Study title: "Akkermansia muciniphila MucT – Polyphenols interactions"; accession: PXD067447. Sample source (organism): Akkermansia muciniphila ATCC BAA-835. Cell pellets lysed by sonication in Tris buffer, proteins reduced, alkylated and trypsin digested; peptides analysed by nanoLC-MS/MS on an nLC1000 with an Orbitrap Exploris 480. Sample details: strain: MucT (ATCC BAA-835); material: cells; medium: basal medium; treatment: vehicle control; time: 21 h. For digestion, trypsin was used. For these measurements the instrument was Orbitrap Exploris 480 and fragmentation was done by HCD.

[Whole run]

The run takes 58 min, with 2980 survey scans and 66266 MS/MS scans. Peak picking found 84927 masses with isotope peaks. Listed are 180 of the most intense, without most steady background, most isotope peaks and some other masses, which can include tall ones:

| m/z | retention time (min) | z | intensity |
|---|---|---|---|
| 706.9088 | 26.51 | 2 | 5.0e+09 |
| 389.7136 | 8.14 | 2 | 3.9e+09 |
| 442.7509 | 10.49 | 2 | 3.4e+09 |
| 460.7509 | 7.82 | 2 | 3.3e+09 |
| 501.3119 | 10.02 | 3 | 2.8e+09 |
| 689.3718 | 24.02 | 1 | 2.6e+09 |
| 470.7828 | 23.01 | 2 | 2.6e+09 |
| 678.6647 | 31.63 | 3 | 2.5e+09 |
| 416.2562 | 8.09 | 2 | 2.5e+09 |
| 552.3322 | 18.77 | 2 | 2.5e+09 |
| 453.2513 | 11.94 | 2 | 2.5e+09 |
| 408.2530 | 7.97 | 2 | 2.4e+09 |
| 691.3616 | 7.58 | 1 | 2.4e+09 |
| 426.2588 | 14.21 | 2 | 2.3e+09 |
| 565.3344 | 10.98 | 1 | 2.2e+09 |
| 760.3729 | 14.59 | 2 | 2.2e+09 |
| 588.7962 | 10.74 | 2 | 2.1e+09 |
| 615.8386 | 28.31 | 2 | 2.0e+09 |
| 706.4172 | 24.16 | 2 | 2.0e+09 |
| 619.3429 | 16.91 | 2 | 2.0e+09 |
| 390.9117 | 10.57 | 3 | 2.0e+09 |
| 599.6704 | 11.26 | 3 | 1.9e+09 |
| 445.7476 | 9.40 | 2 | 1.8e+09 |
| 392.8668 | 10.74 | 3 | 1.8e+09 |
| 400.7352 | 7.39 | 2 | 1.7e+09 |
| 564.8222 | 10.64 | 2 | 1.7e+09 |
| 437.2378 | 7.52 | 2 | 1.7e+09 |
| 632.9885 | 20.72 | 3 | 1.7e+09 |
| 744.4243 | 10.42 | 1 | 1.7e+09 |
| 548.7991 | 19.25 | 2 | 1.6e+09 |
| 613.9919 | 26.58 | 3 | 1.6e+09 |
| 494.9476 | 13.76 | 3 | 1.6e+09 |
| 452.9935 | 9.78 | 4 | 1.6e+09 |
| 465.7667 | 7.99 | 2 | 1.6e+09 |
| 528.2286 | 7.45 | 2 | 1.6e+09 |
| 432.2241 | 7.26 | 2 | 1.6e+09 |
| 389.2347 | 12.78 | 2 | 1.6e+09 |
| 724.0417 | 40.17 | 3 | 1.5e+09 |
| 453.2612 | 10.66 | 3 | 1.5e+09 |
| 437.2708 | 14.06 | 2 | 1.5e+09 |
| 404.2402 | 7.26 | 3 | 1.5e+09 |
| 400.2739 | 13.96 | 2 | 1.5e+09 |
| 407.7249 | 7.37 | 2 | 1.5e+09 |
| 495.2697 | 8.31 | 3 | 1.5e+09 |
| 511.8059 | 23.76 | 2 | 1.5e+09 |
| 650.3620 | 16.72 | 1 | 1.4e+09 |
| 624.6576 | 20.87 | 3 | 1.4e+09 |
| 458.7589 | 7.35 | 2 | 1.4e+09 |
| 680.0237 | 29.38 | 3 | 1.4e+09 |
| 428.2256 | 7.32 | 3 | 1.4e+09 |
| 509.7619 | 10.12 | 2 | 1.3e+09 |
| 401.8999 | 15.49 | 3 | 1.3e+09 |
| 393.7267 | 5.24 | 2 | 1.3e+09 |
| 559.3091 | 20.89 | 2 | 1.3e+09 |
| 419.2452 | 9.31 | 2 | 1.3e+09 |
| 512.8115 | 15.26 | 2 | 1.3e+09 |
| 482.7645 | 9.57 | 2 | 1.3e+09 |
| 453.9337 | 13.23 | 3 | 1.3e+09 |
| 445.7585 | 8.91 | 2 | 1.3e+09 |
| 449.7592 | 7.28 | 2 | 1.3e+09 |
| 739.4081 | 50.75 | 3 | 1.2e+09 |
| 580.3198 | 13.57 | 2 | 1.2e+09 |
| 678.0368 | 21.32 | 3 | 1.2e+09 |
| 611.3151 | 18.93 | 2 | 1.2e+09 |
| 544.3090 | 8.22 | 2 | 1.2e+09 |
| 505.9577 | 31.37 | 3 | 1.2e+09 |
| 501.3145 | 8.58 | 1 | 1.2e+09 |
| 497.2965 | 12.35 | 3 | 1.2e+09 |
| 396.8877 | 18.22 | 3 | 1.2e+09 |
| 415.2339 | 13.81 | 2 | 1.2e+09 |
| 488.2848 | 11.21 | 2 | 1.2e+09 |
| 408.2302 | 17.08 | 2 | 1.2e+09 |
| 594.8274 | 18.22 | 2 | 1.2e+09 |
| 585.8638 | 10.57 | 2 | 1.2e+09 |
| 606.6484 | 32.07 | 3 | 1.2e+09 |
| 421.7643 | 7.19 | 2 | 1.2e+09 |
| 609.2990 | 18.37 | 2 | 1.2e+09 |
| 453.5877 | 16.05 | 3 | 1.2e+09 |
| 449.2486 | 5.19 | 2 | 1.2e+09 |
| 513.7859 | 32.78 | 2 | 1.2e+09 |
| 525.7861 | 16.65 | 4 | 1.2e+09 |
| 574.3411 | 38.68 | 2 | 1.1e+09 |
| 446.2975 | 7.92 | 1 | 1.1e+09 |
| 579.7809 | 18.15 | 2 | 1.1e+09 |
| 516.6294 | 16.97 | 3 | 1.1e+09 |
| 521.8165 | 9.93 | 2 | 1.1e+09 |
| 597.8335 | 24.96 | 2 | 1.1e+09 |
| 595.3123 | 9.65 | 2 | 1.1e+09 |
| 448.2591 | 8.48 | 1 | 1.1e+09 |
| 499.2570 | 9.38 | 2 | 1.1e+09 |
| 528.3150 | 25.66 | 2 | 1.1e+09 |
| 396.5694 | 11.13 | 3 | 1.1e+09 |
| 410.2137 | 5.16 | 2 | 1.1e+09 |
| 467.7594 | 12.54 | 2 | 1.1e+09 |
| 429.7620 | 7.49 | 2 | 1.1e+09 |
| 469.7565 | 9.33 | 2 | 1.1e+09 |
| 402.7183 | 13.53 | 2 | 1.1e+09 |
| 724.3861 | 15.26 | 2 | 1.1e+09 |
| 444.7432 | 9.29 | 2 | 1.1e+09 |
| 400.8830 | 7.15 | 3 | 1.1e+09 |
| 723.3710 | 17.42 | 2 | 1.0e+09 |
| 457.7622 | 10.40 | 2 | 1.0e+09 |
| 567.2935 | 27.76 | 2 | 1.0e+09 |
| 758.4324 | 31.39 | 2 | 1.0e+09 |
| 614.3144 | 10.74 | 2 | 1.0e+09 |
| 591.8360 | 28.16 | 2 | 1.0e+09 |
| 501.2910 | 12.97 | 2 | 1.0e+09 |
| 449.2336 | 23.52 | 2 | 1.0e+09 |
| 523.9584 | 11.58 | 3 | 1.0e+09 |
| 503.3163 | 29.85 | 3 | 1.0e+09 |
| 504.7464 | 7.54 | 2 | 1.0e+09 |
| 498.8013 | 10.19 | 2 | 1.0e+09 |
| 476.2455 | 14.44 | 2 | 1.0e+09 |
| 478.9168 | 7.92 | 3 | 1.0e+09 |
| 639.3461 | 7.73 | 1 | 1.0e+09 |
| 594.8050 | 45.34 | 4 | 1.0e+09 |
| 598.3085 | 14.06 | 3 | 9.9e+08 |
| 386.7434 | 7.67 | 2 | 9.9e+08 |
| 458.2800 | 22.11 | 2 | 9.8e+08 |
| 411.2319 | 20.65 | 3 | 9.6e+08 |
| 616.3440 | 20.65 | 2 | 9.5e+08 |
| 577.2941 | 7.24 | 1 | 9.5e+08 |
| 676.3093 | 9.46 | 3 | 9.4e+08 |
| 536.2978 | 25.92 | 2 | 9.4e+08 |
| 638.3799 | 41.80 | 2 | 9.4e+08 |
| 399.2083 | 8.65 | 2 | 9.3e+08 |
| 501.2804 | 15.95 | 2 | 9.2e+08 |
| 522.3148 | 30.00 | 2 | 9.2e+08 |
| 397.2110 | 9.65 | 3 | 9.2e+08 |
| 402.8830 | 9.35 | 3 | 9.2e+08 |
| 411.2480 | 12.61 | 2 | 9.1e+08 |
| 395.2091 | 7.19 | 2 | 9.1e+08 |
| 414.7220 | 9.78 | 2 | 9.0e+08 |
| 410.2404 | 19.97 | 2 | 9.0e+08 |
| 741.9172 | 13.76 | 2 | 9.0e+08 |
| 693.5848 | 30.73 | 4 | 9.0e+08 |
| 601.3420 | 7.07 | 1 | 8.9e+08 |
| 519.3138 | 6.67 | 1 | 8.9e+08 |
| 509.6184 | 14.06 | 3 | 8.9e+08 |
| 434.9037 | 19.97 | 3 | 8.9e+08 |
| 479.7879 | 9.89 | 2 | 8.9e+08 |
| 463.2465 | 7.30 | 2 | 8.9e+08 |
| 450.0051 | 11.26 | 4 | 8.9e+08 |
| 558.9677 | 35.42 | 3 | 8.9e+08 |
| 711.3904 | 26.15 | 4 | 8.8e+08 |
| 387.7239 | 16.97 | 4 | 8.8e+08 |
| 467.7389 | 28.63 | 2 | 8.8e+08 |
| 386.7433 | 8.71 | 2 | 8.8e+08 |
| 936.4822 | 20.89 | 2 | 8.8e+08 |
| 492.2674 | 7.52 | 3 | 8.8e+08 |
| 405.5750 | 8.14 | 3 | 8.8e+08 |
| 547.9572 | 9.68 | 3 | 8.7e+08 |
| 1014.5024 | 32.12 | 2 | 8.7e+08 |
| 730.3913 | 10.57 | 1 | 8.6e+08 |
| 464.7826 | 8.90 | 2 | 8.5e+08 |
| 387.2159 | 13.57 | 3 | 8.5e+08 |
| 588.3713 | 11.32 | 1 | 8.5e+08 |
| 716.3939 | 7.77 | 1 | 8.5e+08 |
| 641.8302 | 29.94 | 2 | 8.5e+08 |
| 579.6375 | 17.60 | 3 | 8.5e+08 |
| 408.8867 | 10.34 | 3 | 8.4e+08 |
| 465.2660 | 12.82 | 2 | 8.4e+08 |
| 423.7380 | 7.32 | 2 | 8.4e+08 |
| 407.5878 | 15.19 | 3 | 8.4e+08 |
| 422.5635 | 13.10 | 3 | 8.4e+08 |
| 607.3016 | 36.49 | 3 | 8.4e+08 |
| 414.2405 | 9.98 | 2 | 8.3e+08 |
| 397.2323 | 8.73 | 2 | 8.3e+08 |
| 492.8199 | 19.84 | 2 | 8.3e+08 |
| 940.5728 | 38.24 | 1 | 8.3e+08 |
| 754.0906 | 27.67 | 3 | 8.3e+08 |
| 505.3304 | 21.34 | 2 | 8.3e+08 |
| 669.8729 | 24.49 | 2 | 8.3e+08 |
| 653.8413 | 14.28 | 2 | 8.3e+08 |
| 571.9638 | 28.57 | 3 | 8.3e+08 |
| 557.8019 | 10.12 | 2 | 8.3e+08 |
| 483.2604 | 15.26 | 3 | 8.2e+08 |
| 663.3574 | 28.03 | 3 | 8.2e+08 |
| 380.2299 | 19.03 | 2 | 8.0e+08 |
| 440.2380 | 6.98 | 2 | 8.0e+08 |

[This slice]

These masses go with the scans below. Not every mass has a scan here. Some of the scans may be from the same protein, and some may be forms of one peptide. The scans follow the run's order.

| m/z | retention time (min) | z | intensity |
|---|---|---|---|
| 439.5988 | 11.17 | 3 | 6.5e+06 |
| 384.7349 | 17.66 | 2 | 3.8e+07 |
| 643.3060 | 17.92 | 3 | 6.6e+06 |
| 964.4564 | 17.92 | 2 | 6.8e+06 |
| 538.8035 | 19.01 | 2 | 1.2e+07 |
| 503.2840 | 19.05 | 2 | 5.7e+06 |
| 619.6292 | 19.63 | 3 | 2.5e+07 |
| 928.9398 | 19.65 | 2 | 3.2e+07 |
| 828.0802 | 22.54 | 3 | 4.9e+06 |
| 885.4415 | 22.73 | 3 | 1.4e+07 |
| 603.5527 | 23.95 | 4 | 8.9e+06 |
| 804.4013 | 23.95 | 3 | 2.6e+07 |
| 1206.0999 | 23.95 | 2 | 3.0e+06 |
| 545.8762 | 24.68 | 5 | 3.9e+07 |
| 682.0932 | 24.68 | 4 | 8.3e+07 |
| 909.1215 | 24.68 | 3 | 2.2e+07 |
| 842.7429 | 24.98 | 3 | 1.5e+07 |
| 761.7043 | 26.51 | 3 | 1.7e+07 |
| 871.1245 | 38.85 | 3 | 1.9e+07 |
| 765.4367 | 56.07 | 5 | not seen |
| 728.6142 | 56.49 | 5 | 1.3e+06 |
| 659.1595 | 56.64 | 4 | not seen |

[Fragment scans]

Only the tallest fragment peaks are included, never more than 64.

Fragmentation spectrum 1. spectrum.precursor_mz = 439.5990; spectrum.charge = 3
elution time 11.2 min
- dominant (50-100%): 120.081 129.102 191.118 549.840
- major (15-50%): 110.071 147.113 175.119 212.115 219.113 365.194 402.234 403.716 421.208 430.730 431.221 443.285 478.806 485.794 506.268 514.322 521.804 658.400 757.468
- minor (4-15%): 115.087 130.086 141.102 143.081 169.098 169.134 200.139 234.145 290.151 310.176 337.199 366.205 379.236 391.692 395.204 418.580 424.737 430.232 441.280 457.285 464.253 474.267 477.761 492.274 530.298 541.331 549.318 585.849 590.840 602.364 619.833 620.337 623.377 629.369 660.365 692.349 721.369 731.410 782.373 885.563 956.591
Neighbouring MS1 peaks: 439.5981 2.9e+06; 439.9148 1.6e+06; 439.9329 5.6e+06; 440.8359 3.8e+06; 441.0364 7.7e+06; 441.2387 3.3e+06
Assignments:
mz,ion
115.087,internal-AA-CO
120.081,immonium F
129.102,y1-H2O
130.086,y1-NH3
143.081,internal-AA
147.113,y1
191.118,a2
200.139,y3-NH3++
219.113,b2
290.151,b3
379.236,y6++
443.285,y7++
478.806,y8++
514.322,y9++
541.331,y10-NH3++
549.840,y10++
623.377,y11++
658.400,y5
757.468,y6
885.563,y7
Peptide matches:
  AFAAAKVNQIRK: very high, 99%
From: DUF883 domain-containing protein (Amuc_0162, B2ULW2)

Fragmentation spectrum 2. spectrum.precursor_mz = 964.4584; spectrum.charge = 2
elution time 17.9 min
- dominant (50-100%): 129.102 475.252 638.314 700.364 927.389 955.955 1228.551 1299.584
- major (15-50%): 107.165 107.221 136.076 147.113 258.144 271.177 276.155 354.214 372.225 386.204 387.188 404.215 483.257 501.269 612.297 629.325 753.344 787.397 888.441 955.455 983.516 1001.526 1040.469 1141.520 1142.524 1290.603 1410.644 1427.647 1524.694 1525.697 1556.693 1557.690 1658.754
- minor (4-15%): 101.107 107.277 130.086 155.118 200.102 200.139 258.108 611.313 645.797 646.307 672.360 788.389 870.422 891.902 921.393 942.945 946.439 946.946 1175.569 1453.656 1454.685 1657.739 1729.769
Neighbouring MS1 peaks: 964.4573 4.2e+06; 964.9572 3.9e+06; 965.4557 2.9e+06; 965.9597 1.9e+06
Assignments:
mz,ion
101.107,a1
129.102,y1-H2O
130.086,y1-NH3
136.076,immonium Y
147.113,y1
200.102,internal-QA
200.139,b2
258.108,internal-EQ
258.144,y2-H2O
271.177,b3
276.155,y2
354.214,b4-H2O
372.225,b4
386.204,y3-H2O
387.188,y3-NH3
404.215,y3
475.252,y4
483.257,b5-H2O
501.269,b5
611.313,b6-H2O
612.297,b6-NH3
629.325,b6
638.314,y5
645.797,b12++
700.364,b7
753.344,y6
787.397,b8
870.422,b9-H2O
888.441,b9
891.902,y16-NH3++
927.389,y7
955.455,parent-H2O++
955.955,parent-NH3++
983.516,b10-H2O
1001.526,b10
1040.469,y8
1141.520,y9
1142.524,y9 13C
1175.569,b11
1228.551,y10
1290.603,b12
1299.584,y11
1427.647,y12
1453.656,b13
1524.694,b14
1525.697,b14 13C
1556.693,y13
1557.690,y13 13C
1657.739,y14
1658.754,y14 13C
Peptide matches:
  KAATEQASTIC[Propionamide]DYAQEK: high, 90%
From: DUF883 domain-containing protein (Amuc_0162, B2ULW2)

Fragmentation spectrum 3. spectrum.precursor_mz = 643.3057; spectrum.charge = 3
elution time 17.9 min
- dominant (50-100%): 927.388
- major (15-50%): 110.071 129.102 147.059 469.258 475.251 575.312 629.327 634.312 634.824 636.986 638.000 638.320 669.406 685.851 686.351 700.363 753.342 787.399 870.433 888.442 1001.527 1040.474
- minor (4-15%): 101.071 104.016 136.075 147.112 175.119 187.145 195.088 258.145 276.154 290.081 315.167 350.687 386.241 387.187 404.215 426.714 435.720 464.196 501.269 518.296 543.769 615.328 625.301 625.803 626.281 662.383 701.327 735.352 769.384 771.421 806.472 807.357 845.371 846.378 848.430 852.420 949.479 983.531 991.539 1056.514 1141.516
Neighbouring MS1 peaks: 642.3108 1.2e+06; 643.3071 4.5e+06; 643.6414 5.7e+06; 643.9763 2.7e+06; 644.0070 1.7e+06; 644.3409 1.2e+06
Same neutral mass as scan 2, in a different charge state and at about the same time. The peaks in common include that scan's y2, y3, y4, y5, y6, y7, y8 and y9.
Assignments:
mz,ion
101.071,immonium Q
129.102,y1-H2O
136.075,immonium Y
147.112,y1
258.145,y2-H2O
276.154,y2
290.081,internal-C[Propionamide]D
315.167,b6++
350.687,b7++
387.187,y3-NH3
404.215,y3
435.720,b9-H2O++
464.196,y7++
475.251,y4
501.269,b5
629.327,b6
638.320,y5
700.363,b7
753.342,y6
769.384,b8-H2O
787.399,b8
870.433,b9-H2O
888.442,b9
927.388,y7
1001.527,b10
1040.474,y8
1141.516,y9
Peptide matches:
  KAATEQASTIC[Propionamide]DYAQEK: high, 90%
From: DUF883 domain-containing protein (Amuc_0162, B2ULW2)

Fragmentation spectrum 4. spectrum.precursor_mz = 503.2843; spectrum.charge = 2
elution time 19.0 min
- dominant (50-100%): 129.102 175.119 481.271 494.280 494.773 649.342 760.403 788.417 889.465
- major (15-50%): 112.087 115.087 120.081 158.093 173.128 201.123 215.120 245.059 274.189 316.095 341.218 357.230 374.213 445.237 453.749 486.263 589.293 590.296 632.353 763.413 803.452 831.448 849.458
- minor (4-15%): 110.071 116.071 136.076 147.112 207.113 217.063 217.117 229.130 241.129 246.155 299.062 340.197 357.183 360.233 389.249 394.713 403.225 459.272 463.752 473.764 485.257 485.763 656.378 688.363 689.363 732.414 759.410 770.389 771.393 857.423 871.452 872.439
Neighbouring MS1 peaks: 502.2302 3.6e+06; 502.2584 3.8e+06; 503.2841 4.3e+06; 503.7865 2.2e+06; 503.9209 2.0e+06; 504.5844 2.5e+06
Assignments:
mz,ion
112.087,immonium R-NH3
120.081,immonium F
158.093,y1-NH3
173.128,a2
175.119,y1
201.123,b2
229.130,y2-NH3
246.155,y2
340.197,b3-NH3
374.213,y3
394.713,y6-NH3++
403.225,y6++
445.237,y7-NH3++
453.749,y7++
494.280,parent-H2O++
494.773,parent-NH3++
632.353,b5
649.342,y5
732.414,a6
760.403,b6
788.417,y6-NH3
803.452,a7
831.448,b7
889.465,y7-NH3
Peptide matches:
  VTRFQQAR: very high, 99%
From: DUF883 domain-containing protein (Amuc_0162, B2ULW2)

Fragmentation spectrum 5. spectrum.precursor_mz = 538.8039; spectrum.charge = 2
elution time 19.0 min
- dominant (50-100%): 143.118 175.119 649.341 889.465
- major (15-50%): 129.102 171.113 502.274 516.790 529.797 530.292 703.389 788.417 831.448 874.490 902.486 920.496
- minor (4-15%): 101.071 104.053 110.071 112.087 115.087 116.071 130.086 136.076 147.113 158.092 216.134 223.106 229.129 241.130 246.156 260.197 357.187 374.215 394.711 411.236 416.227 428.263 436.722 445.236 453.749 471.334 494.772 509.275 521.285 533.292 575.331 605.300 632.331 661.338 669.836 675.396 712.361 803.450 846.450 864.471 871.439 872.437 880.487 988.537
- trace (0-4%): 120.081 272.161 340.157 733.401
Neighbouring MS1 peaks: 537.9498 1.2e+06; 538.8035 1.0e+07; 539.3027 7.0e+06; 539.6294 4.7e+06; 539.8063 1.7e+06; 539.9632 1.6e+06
Relative to scan 4, the neutral mass is about 71.04 Da heavier. The peaks in common include that scan's y1, y2, y3, y5 and y7++. Shifted by that mass: scan 4's b2 to 272.161 (b3 here), b5 to 703.389 (b6 here), b6 to 831.448 (b7 here), b7 to 902.486 (b8 here).
Assignments:
mz,ion
101.071,immonium Q
112.087,immonium R-NH3
120.081,immonium F
143.118,a2
158.092,y1-NH3
171.113,b2
175.119,y1
229.129,y2-NH3
246.156,y2
272.161,b3
357.187,y3-NH3
374.215,y3
394.711,y6-NH3++
411.236,b4-NH3
416.227,b7++
428.263,b4
445.236,y7-NH3++
453.749,y7++
494.772,y8-NH3++
502.274,y4
529.797,parent-H2O++
530.292,parent-NH3++
575.331,b5
649.341,y5
675.396,a6
703.389,b6
788.417,y6-NH3
803.450,a7
831.448,b7
874.490,a8
889.465,y7-NH3
902.486,b8
988.537,y8-NH3
Peptide matches:
  AVTRFQQAR: very high, 99%
From: DUF883 domain-containing protein (Amuc_0162, B2ULW2)

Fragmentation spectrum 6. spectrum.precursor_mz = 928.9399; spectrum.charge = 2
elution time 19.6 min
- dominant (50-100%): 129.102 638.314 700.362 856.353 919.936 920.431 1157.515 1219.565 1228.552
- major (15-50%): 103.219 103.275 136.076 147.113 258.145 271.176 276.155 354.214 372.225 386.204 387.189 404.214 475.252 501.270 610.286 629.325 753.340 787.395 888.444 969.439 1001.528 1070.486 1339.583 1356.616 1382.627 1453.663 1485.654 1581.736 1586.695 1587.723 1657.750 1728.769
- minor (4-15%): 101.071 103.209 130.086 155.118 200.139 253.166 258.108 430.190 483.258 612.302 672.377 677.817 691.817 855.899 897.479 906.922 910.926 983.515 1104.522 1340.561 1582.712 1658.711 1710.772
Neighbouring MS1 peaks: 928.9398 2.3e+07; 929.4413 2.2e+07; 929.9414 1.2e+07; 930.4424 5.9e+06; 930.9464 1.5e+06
Relative to scan 3, this peptide measures about 71.03 Da lighter. Recurring here: that scan's b9, b10, y1, y2, y3, y4, y5 and y6. Shifted by that mass: scan 3's y7 to 856.353, y8 to 969.439, y9 to 1070.486.
Assignments:
mz,ion
101.071,immonium Q
129.102,y1-H2O
130.086,y1-NH3
136.076,immonium Y
147.113,y1
200.139,b2
253.166,b3-H2O
258.108,internal-EQ
258.145,y2-H2O
271.176,b3
276.155,y2
354.214,b4-H2O
372.225,b4
386.204,y3-H2O
387.189,y3-NH3
404.214,y3
475.252,y4
483.258,b5-H2O
501.270,b5
610.286,b12++
612.302,b6-NH3
629.325,b6
638.314,y5
691.817,b13++
700.362,b7
753.340,y6
787.395,b8
856.353,y7
888.444,b9
919.936,parent-H2O++
920.431,parent-NH3++
969.439,y8
983.515,b10-H2O
1001.528,b10
1070.486,y9
1157.515,y10
1219.565,b12
1228.552,y11
1339.583,y12-NH3
1356.616,y12
1382.627,b13
1453.663,b14
1485.654,y13
1581.736,b15
1586.695,y14
1657.750,y15
1710.772,b16
1728.769,y16
Peptide matches:
  KAATEQASTICDYAQEK: very high, 99%
From: DUF883 domain-containing protein (Amuc_0162, B2ULW2)

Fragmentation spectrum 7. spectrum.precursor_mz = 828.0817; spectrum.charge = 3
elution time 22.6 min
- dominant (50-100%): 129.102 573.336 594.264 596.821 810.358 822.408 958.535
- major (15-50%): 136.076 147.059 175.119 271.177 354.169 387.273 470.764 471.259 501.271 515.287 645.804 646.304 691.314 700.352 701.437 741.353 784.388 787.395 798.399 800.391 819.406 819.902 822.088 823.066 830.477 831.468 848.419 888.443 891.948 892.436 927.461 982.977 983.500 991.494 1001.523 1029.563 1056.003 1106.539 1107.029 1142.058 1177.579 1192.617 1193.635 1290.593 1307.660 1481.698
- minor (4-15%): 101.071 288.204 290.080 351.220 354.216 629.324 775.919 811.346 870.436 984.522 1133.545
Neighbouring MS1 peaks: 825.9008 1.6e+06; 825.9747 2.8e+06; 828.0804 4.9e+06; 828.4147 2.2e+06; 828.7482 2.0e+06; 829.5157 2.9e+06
Relative to scan 2, the neutral mass is about 554.32 Da heavier. Shared peaks include that scan's b5, b6, b7, b8, b9, b10, b12 and b12++. Moved by the same mass: scan 2's y1 to 701.437 (y6 here), y2 to 830.477 (y7 here), y3 to 958.535 (y8 here), y4 to 1029.563 (y9 here), y5 to 1192.617 (y10 here).
Assignments:
mz,ion
101.071,immonium Q
136.076,immonium Y
175.119,y1
271.177,b3
288.204,y2
290.080,internal-C[Propionamide]D
351.220,y6++
354.216,b4-H2O
387.273,y3
470.764,y8-H2O++
471.259,y8-NH3++
501.271,b5
515.287,y9++
573.336,y5
596.821,y10++
629.324,b6
645.804,b12++
646.304,b12++ 13C
700.352,b7
701.437,y6
741.353,y12++
787.395,b8
822.088,parent-H2O+++
822.408,parent-NH3+++
830.477,y7
848.419,y14++
870.436,b9-H2O
888.443,b9
891.948,y15++
927.461,y16++
958.535,y8
982.977,y17-NH3++
983.500,b10-H2O
991.494,y17++
1001.523,b10
1029.563,y9
1056.003,y18++
1106.539,y19++
1133.545,y20-NH3++
1142.058,y20++
1177.579,y21++
1192.617,y10
1290.593,b12
1307.660,y11
1481.698,y12
Peptide matches:
  KAATEQASTIC[Propionamide]DYAQEKGEVIR: high, 90%
From: DUF883 domain-containing protein (Amuc_0162, B2ULW2)

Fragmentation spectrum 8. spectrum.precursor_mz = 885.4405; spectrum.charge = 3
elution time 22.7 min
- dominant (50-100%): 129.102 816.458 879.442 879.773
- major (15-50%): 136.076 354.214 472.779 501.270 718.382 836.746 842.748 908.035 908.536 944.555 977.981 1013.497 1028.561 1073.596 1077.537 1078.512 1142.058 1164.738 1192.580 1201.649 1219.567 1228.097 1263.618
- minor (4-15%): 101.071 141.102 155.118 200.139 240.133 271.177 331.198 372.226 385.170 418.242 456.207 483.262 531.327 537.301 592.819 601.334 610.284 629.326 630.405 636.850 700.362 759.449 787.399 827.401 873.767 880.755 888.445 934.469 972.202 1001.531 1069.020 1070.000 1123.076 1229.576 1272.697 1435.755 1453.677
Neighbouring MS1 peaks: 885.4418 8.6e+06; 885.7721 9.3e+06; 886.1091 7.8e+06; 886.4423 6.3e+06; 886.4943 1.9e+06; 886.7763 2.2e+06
Relative to scan 6, the neutral mass is about 797.43 Da heavier. Recurring here: scan 6's b6, b7, b8, b9, b10, b12, b12++ and b14. Moved by the same mass: that scan's y1 to 944.555 (y8 here), y2 to 1073.596 (y9 here), y3 to 1201.649 (y10 here), y4 to 1272.697 (y11 here), y5 to 1435.755 (y12 here).
Assignments:
mz,ion
101.071,immonium Q
129.102,y1-H2O
136.076,immonium Y
200.139,b2
271.177,b3
354.214,b4-H2O
372.226,b4
418.242,y3
472.779,y8++
483.262,b5-H2O
501.270,b5
531.327,y4
537.301,y9++
592.819,y10-NH3++
601.334,y10++
610.284,b12++
629.326,b6
630.405,y5
636.850,y11++
700.362,b7
718.382,y12++
759.449,y6
787.399,b8
816.458,y7
827.401,y14++
842.748,y23+++
879.442,parent-H2O+++
879.773,parent-NH3+++
888.445,b9
934.469,y16++
944.555,y8
977.981,y17++
1001.531,b10
1013.497,y18++
1069.020,y19-NH3++
1073.596,y9
1077.537,y19++
1142.058,y20++
1192.580,y21++
1201.649,y10
1219.567,b12
1228.097,y22++
1263.618,y23++
1272.697,y11
1435.755,y12
1453.677,b14
Peptide matches:
  KAATEQASTICDYAQEKGEVIRDK: very high, 99%
From: DUF883 domain-containing protein (Amuc_0162, B2ULW2)

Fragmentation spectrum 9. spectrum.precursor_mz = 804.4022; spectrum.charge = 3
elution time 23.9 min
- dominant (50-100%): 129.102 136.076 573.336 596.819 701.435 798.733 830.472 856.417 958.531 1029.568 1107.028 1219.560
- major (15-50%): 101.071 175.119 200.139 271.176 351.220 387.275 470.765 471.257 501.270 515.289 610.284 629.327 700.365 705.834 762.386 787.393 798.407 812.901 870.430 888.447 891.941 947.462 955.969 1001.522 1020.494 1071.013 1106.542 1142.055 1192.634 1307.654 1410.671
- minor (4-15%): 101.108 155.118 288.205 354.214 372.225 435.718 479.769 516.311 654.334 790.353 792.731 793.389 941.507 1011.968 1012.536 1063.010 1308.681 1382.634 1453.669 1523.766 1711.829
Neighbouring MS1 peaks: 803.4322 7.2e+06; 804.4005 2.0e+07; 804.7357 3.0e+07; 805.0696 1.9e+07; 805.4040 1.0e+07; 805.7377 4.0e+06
Against scan 7, this peptide measures about 71.04 Da lighter. Shared peaks include scan 7's y6++, y7, y8, y9, y9++, y10, y10++ and y11. Shifted by that mass, divided by the ion's charge: that scan's b12 to 1219.560, b12++ to 610.284, y12 to 1410.671, y12++ to 705.834, y14++ to 812.901.
Assignments:
mz,ion
101.071,immonium Q
101.108,a1
136.076,immonium Y
175.119,y1
200.139,b2
271.176,b3
288.205,y2
351.220,y6++
354.214,b4-H2O
372.225,b4
387.275,y3
435.718,b9-H2O++
470.765,y8-H2O++
471.257,y8-NH3++
479.769,y8++
501.270,b5
515.289,y9++
516.311,y4
573.336,y5
596.819,y10++
610.284,b12++
629.327,b6
654.334,y11++
700.365,b7
701.435,y6
705.834,y12++
762.386,y13++
787.393,b8
798.407,parent-H2O+++
798.733,parent-NH3+++
812.901,y14++
830.472,y7
856.417,y15++
870.430,b9-H2O
888.447,b9
891.941,y16++
941.507,y8-NH3
947.462,y17-NH3++
955.969,y17++
958.531,y8
1001.522,b10
1011.968,y18-NH3++
1012.536,y9-NH3
1020.494,y18++
1029.568,y9
1071.013,y19++
1106.542,y20++
1142.055,y21++
1192.634,y10
1219.560,b12
1307.654,y11
1382.634,b13
1410.671,y12
1453.669,b14
1523.766,y13
1711.829,y15
Peptide matches:
  KAATEQASTICDYAQEKGEVIR: very high, 99%
From: DUF883 domain-containing protein (Amuc_0162, B2ULW2)

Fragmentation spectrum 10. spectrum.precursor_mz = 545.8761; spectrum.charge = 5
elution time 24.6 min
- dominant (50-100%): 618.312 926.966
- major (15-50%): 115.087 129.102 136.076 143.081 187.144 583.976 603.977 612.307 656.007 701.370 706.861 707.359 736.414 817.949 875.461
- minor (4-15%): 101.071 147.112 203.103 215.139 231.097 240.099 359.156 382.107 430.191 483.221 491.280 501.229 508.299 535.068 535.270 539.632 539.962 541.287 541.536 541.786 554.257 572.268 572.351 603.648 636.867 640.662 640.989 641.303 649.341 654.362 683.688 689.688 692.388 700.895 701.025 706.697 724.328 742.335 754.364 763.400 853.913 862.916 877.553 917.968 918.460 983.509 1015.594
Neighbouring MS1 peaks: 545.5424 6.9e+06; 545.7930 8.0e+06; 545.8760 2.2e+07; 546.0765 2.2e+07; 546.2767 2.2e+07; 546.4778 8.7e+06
Assignments:
mz,ion
101.071,immonium Q
115.087,a2
129.102,y1-H2O
136.076,immonium Y
143.081,b2
147.112,y1
187.144,internal-TI-CO
203.103,internal-TE-CO
215.139,internal-TI
231.097,internal-TE
359.156,internal-TEQ
382.107,internal-CDY
430.191,internal-ATEQ
483.221,b5-H2O
491.280,y13+++
501.229,b5
508.299,y9++
554.257,b6-H2O
572.268,b6
572.351,y10++
583.976,y15+++
618.312,y16+++
636.867,y11++
656.007,y17+++
689.688,y18+++
692.388,y12-NH3++
700.895,y12++
736.414,y13++
742.335,b8-H2O
817.949,y14++
875.461,y15++
917.968,y16-H2O++
918.460,y16-NH3++
926.966,y16++
983.509,y17++
1015.594,y9
Peptide matches:
  AATEQASTICDYAQEKGEVIRDKAK: very high, 99%
From: DUF883 domain-containing protein (Amuc_0162, B2ULW2)

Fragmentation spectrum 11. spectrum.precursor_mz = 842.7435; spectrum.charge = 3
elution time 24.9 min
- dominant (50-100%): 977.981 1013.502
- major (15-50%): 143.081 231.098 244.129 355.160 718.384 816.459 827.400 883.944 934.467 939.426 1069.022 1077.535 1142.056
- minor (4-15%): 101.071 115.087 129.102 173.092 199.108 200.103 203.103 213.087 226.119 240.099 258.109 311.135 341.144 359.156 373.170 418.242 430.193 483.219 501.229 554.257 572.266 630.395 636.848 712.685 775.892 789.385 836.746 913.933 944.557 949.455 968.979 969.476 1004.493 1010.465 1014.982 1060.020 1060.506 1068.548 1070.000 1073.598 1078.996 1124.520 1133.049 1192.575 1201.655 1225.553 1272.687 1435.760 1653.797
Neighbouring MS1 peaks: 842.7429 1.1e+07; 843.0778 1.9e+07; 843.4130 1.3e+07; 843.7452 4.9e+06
Against scan 8, this peptide measures about 128.09 Da lighter. Recurring here: that scan's y12++, y14++, y16++, y17++, y18++, y19++, y20++ and y21++. Shifted by that mass: scan 8's b3 to 143.081 (b2 here), b4 to 244.129 (b3 here), b5 to 373.170 (b4 here), b6 to 501.229 (b5 here), b7 to 572.266 (b6 here).
Assignments:
mz,ion
101.071,immonium Q
115.087,a2
129.102,y1-H2O
143.081,b2
173.092,internal-AT
200.103,internal-QA
203.103,internal-TE-CO
213.087,internal-TE-H2O
226.119,b3-H2O
231.098,internal-TE
240.099,internal-EQ-H2O
244.129,b3
258.109,internal-EQ
341.144,internal-TEQ-H2O
355.160,b4-H2O
359.156,internal-TEQ
373.170,b4
418.242,y3
430.193,internal-ATEQ
483.219,b5-H2O
501.229,b5
554.257,b6-H2O
572.266,b6
630.395,y5
636.848,y11++
718.384,y12++
775.892,y13++
816.459,y7
827.400,y14++
836.746,parent-H2O+++
883.944,y15++
934.467,y16++
944.557,y8
968.979,y17-H2O++
969.476,y17-NH3++
977.981,y17++
1004.493,y18-H2O++
1013.502,y18++
1069.022,y19-NH3++
1073.598,y9
1077.535,y19++
1124.520,b21-NH3++
1133.049,b21++
1142.056,y20++
1192.575,y21++
1201.655,y10
1272.687,y11
1435.760,y12
1653.797,y14
Peptide matches:
  AATEQASTICDYAQEKGEVIRDK: very high, 99%
From: DUF883 domain-containing protein (Amuc_0162, B2ULW2)

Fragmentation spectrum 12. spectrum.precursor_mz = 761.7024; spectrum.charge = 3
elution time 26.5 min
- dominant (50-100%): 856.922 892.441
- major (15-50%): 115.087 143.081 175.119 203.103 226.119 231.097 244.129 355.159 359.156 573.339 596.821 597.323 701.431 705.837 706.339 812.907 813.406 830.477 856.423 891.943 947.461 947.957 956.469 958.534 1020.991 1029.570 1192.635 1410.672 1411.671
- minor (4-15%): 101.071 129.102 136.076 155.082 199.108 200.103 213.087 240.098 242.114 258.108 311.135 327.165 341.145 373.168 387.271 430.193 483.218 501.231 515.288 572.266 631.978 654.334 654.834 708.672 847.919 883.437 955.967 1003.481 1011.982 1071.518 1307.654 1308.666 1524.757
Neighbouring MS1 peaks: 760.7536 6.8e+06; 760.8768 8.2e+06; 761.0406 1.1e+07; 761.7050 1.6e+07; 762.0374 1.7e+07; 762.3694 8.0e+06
Compared with scan 9, this peptide measures about 128.10 Da lighter. Recurring here: scan 9's y11, y11++, y12, y12++, y14++, y15++, y16++ and y17++. Moved by the same mass: scan 9's b3 to 143.081 (b2 here), b4 to 244.129 (b3 here), b5 to 373.168 (b4 here), b6 to 501.231 (b5 here), b7 to 572.266 (b6 here).
Assignments:
mz,ion
101.071,immonium Q
115.087,a2
136.076,immonium Y
143.081,b2
175.119,y1
200.103,internal-QA
203.103,internal-TE-CO
213.087,internal-TE-H2O
226.119,b3-H2O
231.097,internal-TE
240.098,internal-EQ-H2O
244.129,b3
258.108,internal-EQ
341.145,internal-TEQ-H2O
355.159,b4-H2O
359.156,internal-TEQ
373.168,b4
387.271,y3
430.193,internal-ATEQ
483.218,b5-H2O
501.231,b5
515.288,y9++
572.266,b6
573.339,y5
596.821,y10++
597.323,y10++ 13C
654.334,y11++
654.834,y11++ 13C
701.431,y6
705.837,y12++
706.339,y12++ 13C
812.907,y14++
830.477,y7
856.423,y15++
891.943,y16++
947.461,y17-NH3++
947.957,y17-NH3++ 13C
955.967,y17++
958.534,y8
1011.982,y18-NH3++
1029.570,y9
1192.635,y10
1307.654,y11
1308.666,y11 13C
1410.672,y12
1411.671,y12 13C
Peptide matches:
  AATEQASTICDYAQEKGEVIR: very high, 99%
From: DUF883 domain-containing protein (Amuc_0162, B2ULW2)

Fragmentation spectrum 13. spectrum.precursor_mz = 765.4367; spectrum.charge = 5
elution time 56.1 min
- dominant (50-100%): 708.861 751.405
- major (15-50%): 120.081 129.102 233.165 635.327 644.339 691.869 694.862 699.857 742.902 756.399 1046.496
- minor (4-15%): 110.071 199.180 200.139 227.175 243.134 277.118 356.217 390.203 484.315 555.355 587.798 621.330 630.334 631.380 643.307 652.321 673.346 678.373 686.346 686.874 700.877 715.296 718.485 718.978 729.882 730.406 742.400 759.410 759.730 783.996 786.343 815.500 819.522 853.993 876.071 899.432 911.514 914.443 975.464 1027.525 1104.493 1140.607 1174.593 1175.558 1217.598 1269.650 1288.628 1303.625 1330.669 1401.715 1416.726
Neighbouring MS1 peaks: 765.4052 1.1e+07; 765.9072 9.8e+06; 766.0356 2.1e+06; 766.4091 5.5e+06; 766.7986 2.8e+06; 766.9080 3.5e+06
Assignments:
mz,ion
110.071,immonium H
120.081,immonium F
718.485,y13++
783.996,y14++
819.522,y15++
876.071,y16++
Peptide matches:
  FHEAGEEYVKEKPTQSVLIAMGVGLLIGLLIRRR: low, 60%
  something unlisted: low, 40%
From: DUF883 domain-containing protein (Amuc_0162, B2ULW2), if the peptide is right

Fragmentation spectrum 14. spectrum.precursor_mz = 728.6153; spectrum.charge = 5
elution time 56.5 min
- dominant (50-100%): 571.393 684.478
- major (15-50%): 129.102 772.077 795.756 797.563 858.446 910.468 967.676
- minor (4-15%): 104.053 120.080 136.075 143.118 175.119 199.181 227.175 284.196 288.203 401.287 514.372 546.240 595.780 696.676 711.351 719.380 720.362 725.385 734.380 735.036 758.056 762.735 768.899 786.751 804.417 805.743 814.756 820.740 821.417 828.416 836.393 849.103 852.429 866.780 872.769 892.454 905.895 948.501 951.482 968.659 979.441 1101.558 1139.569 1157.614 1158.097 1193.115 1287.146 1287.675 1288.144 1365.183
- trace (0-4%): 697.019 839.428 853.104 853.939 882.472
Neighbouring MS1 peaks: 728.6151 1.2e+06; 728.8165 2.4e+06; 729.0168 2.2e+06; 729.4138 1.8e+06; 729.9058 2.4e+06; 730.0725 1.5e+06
Assignments:
mz,ion
104.053,immonium M
120.080,immonium F
136.075,immonium Y
175.119,y1
199.181,internal-LI-CO
227.175,internal-LI
284.196,internal-GLL
288.203,y2
401.287,y3
514.372,y4
546.240,b9++
571.393,y5
595.780,b10++
684.478,y6
696.676,b18+++
734.380,b19+++
772.077,b20+++
795.756,b21+++
797.563,y7
828.416,b14-NH3++
839.428,b22+++
858.446,b23+++
910.468,b25+++
951.482,b16++
967.676,y9
1157.614,b20++
1193.115,b21++
1287.146,b23++
1365.183,b25++
Peptide matches:
  KFHEAGEEYVKEKPTQSVLIAMGVGLLIGLLIR: very high, 99%
From: DUF883 domain-containing protein (Amuc_0162, B2ULW2)

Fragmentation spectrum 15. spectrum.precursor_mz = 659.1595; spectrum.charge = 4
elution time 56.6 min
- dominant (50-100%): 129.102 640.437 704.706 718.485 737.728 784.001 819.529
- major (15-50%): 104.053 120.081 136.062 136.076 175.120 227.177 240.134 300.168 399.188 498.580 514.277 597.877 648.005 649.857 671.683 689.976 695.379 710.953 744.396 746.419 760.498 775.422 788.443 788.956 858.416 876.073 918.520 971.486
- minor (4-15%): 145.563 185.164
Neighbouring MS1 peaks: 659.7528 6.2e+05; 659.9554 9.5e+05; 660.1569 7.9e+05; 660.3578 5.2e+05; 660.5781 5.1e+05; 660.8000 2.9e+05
Assignments:
mz,ion
104.053,immonium M
175.120,y1
240.134,b2-H2O
640.437,y11++
689.976,y12++
718.485,y13++
784.001,y14++
819.529,y15++
876.073,y16++
Peptide matches:
  EKPTQSVLIAMGVGLLIGLLIRRR: high, 90%
From: DUF883 domain-containing protein (Amuc_0162, B2ULW2)

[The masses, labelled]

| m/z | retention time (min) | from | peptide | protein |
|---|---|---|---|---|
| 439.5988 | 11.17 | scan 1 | AFAAAKVNQIRK | DUF883 domain-containing protein (B2ULW2) |
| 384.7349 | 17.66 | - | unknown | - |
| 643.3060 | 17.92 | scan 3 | KAATEQASTIC[Propionamide]DYAQEK | DUF883 domain-containing protein (B2ULW2) |
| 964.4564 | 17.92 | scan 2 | KAATEQASTIC[Propionamide]DYAQEK | DUF883 domain-containing protein (B2ULW2) |
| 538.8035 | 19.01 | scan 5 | AVTRFQQAR | DUF883 domain-containing protein (B2ULW2) |
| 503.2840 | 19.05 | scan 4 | VTRFQQAR | DUF883 domain-containing protein (B2ULW2) |
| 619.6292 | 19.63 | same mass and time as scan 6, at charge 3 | KAATEQASTICDYAQEK | DUF883 domain-containing protein (B2ULW2) |
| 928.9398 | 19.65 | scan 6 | KAATEQASTICDYAQEK | DUF883 domain-containing protein (B2ULW2) |
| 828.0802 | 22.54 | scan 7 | KAATEQASTIC[Propionamide]DYAQEKGEVIR | DUF883 domain-containing protein (B2ULW2) |
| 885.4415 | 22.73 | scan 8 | KAATEQASTICDYAQEKGEVIRDK | DUF883 domain-containing protein (B2ULW2) |
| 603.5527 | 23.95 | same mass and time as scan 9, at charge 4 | KAATEQASTICDYAQEKGEVIR | DUF883 domain-containing protein (B2ULW2) |
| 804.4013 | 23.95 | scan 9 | KAATEQASTICDYAQEKGEVIR | DUF883 domain-containing protein (B2ULW2) |
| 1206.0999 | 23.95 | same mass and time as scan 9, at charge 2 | KAATEQASTICDYAQEKGEVIR | DUF883 domain-containing protein (B2ULW2) |
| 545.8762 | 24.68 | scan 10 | AATEQASTICDYAQEKGEVIRDKAK | DUF883 domain-containing protein (B2ULW2) |
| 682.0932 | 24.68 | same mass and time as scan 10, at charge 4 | AATEQASTICDYAQEKGEVIRDKAK | DUF883 domain-containing protein (B2ULW2) |
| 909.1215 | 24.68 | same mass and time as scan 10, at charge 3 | AATEQASTICDYAQEKGEVIRDKAK | DUF883 domain-containing protein (B2ULW2) |
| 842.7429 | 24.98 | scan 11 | AATEQASTICDYAQEKGEVIRDK | DUF883 domain-containing protein (B2ULW2) |
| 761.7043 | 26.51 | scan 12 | AATEQASTICDYAQEKGEVIR | DUF883 domain-containing protein (B2ULW2) |
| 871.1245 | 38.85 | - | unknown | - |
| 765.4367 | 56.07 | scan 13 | FHEAGEEYVKEKPTQSVLIAMGVGLLIGLLIRRR (uncertain) | DUF883 domain-containing protein (B2ULW2), if the peptide is right |
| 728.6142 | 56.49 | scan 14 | KFHEAGEEYVKEKPTQSVLIAMGVGLLIGLLIR | DUF883 domain-containing protein (B2ULW2) |
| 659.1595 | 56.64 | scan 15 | EKPTQSVLIAMGVGLLIGLLIRRR | DUF883 domain-containing protein (B2ULW2) |

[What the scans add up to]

- Scans 1, 2, 3, 4, 5, 6, 7, 8, 9, 10, 11, 12, 14 and 15: 11 peptides of DUF883 domain-containing protein (Amuc_0162, B2ULW2). These scans cover residues 28-108 of its 108 residues. Scan 13 may belong here too.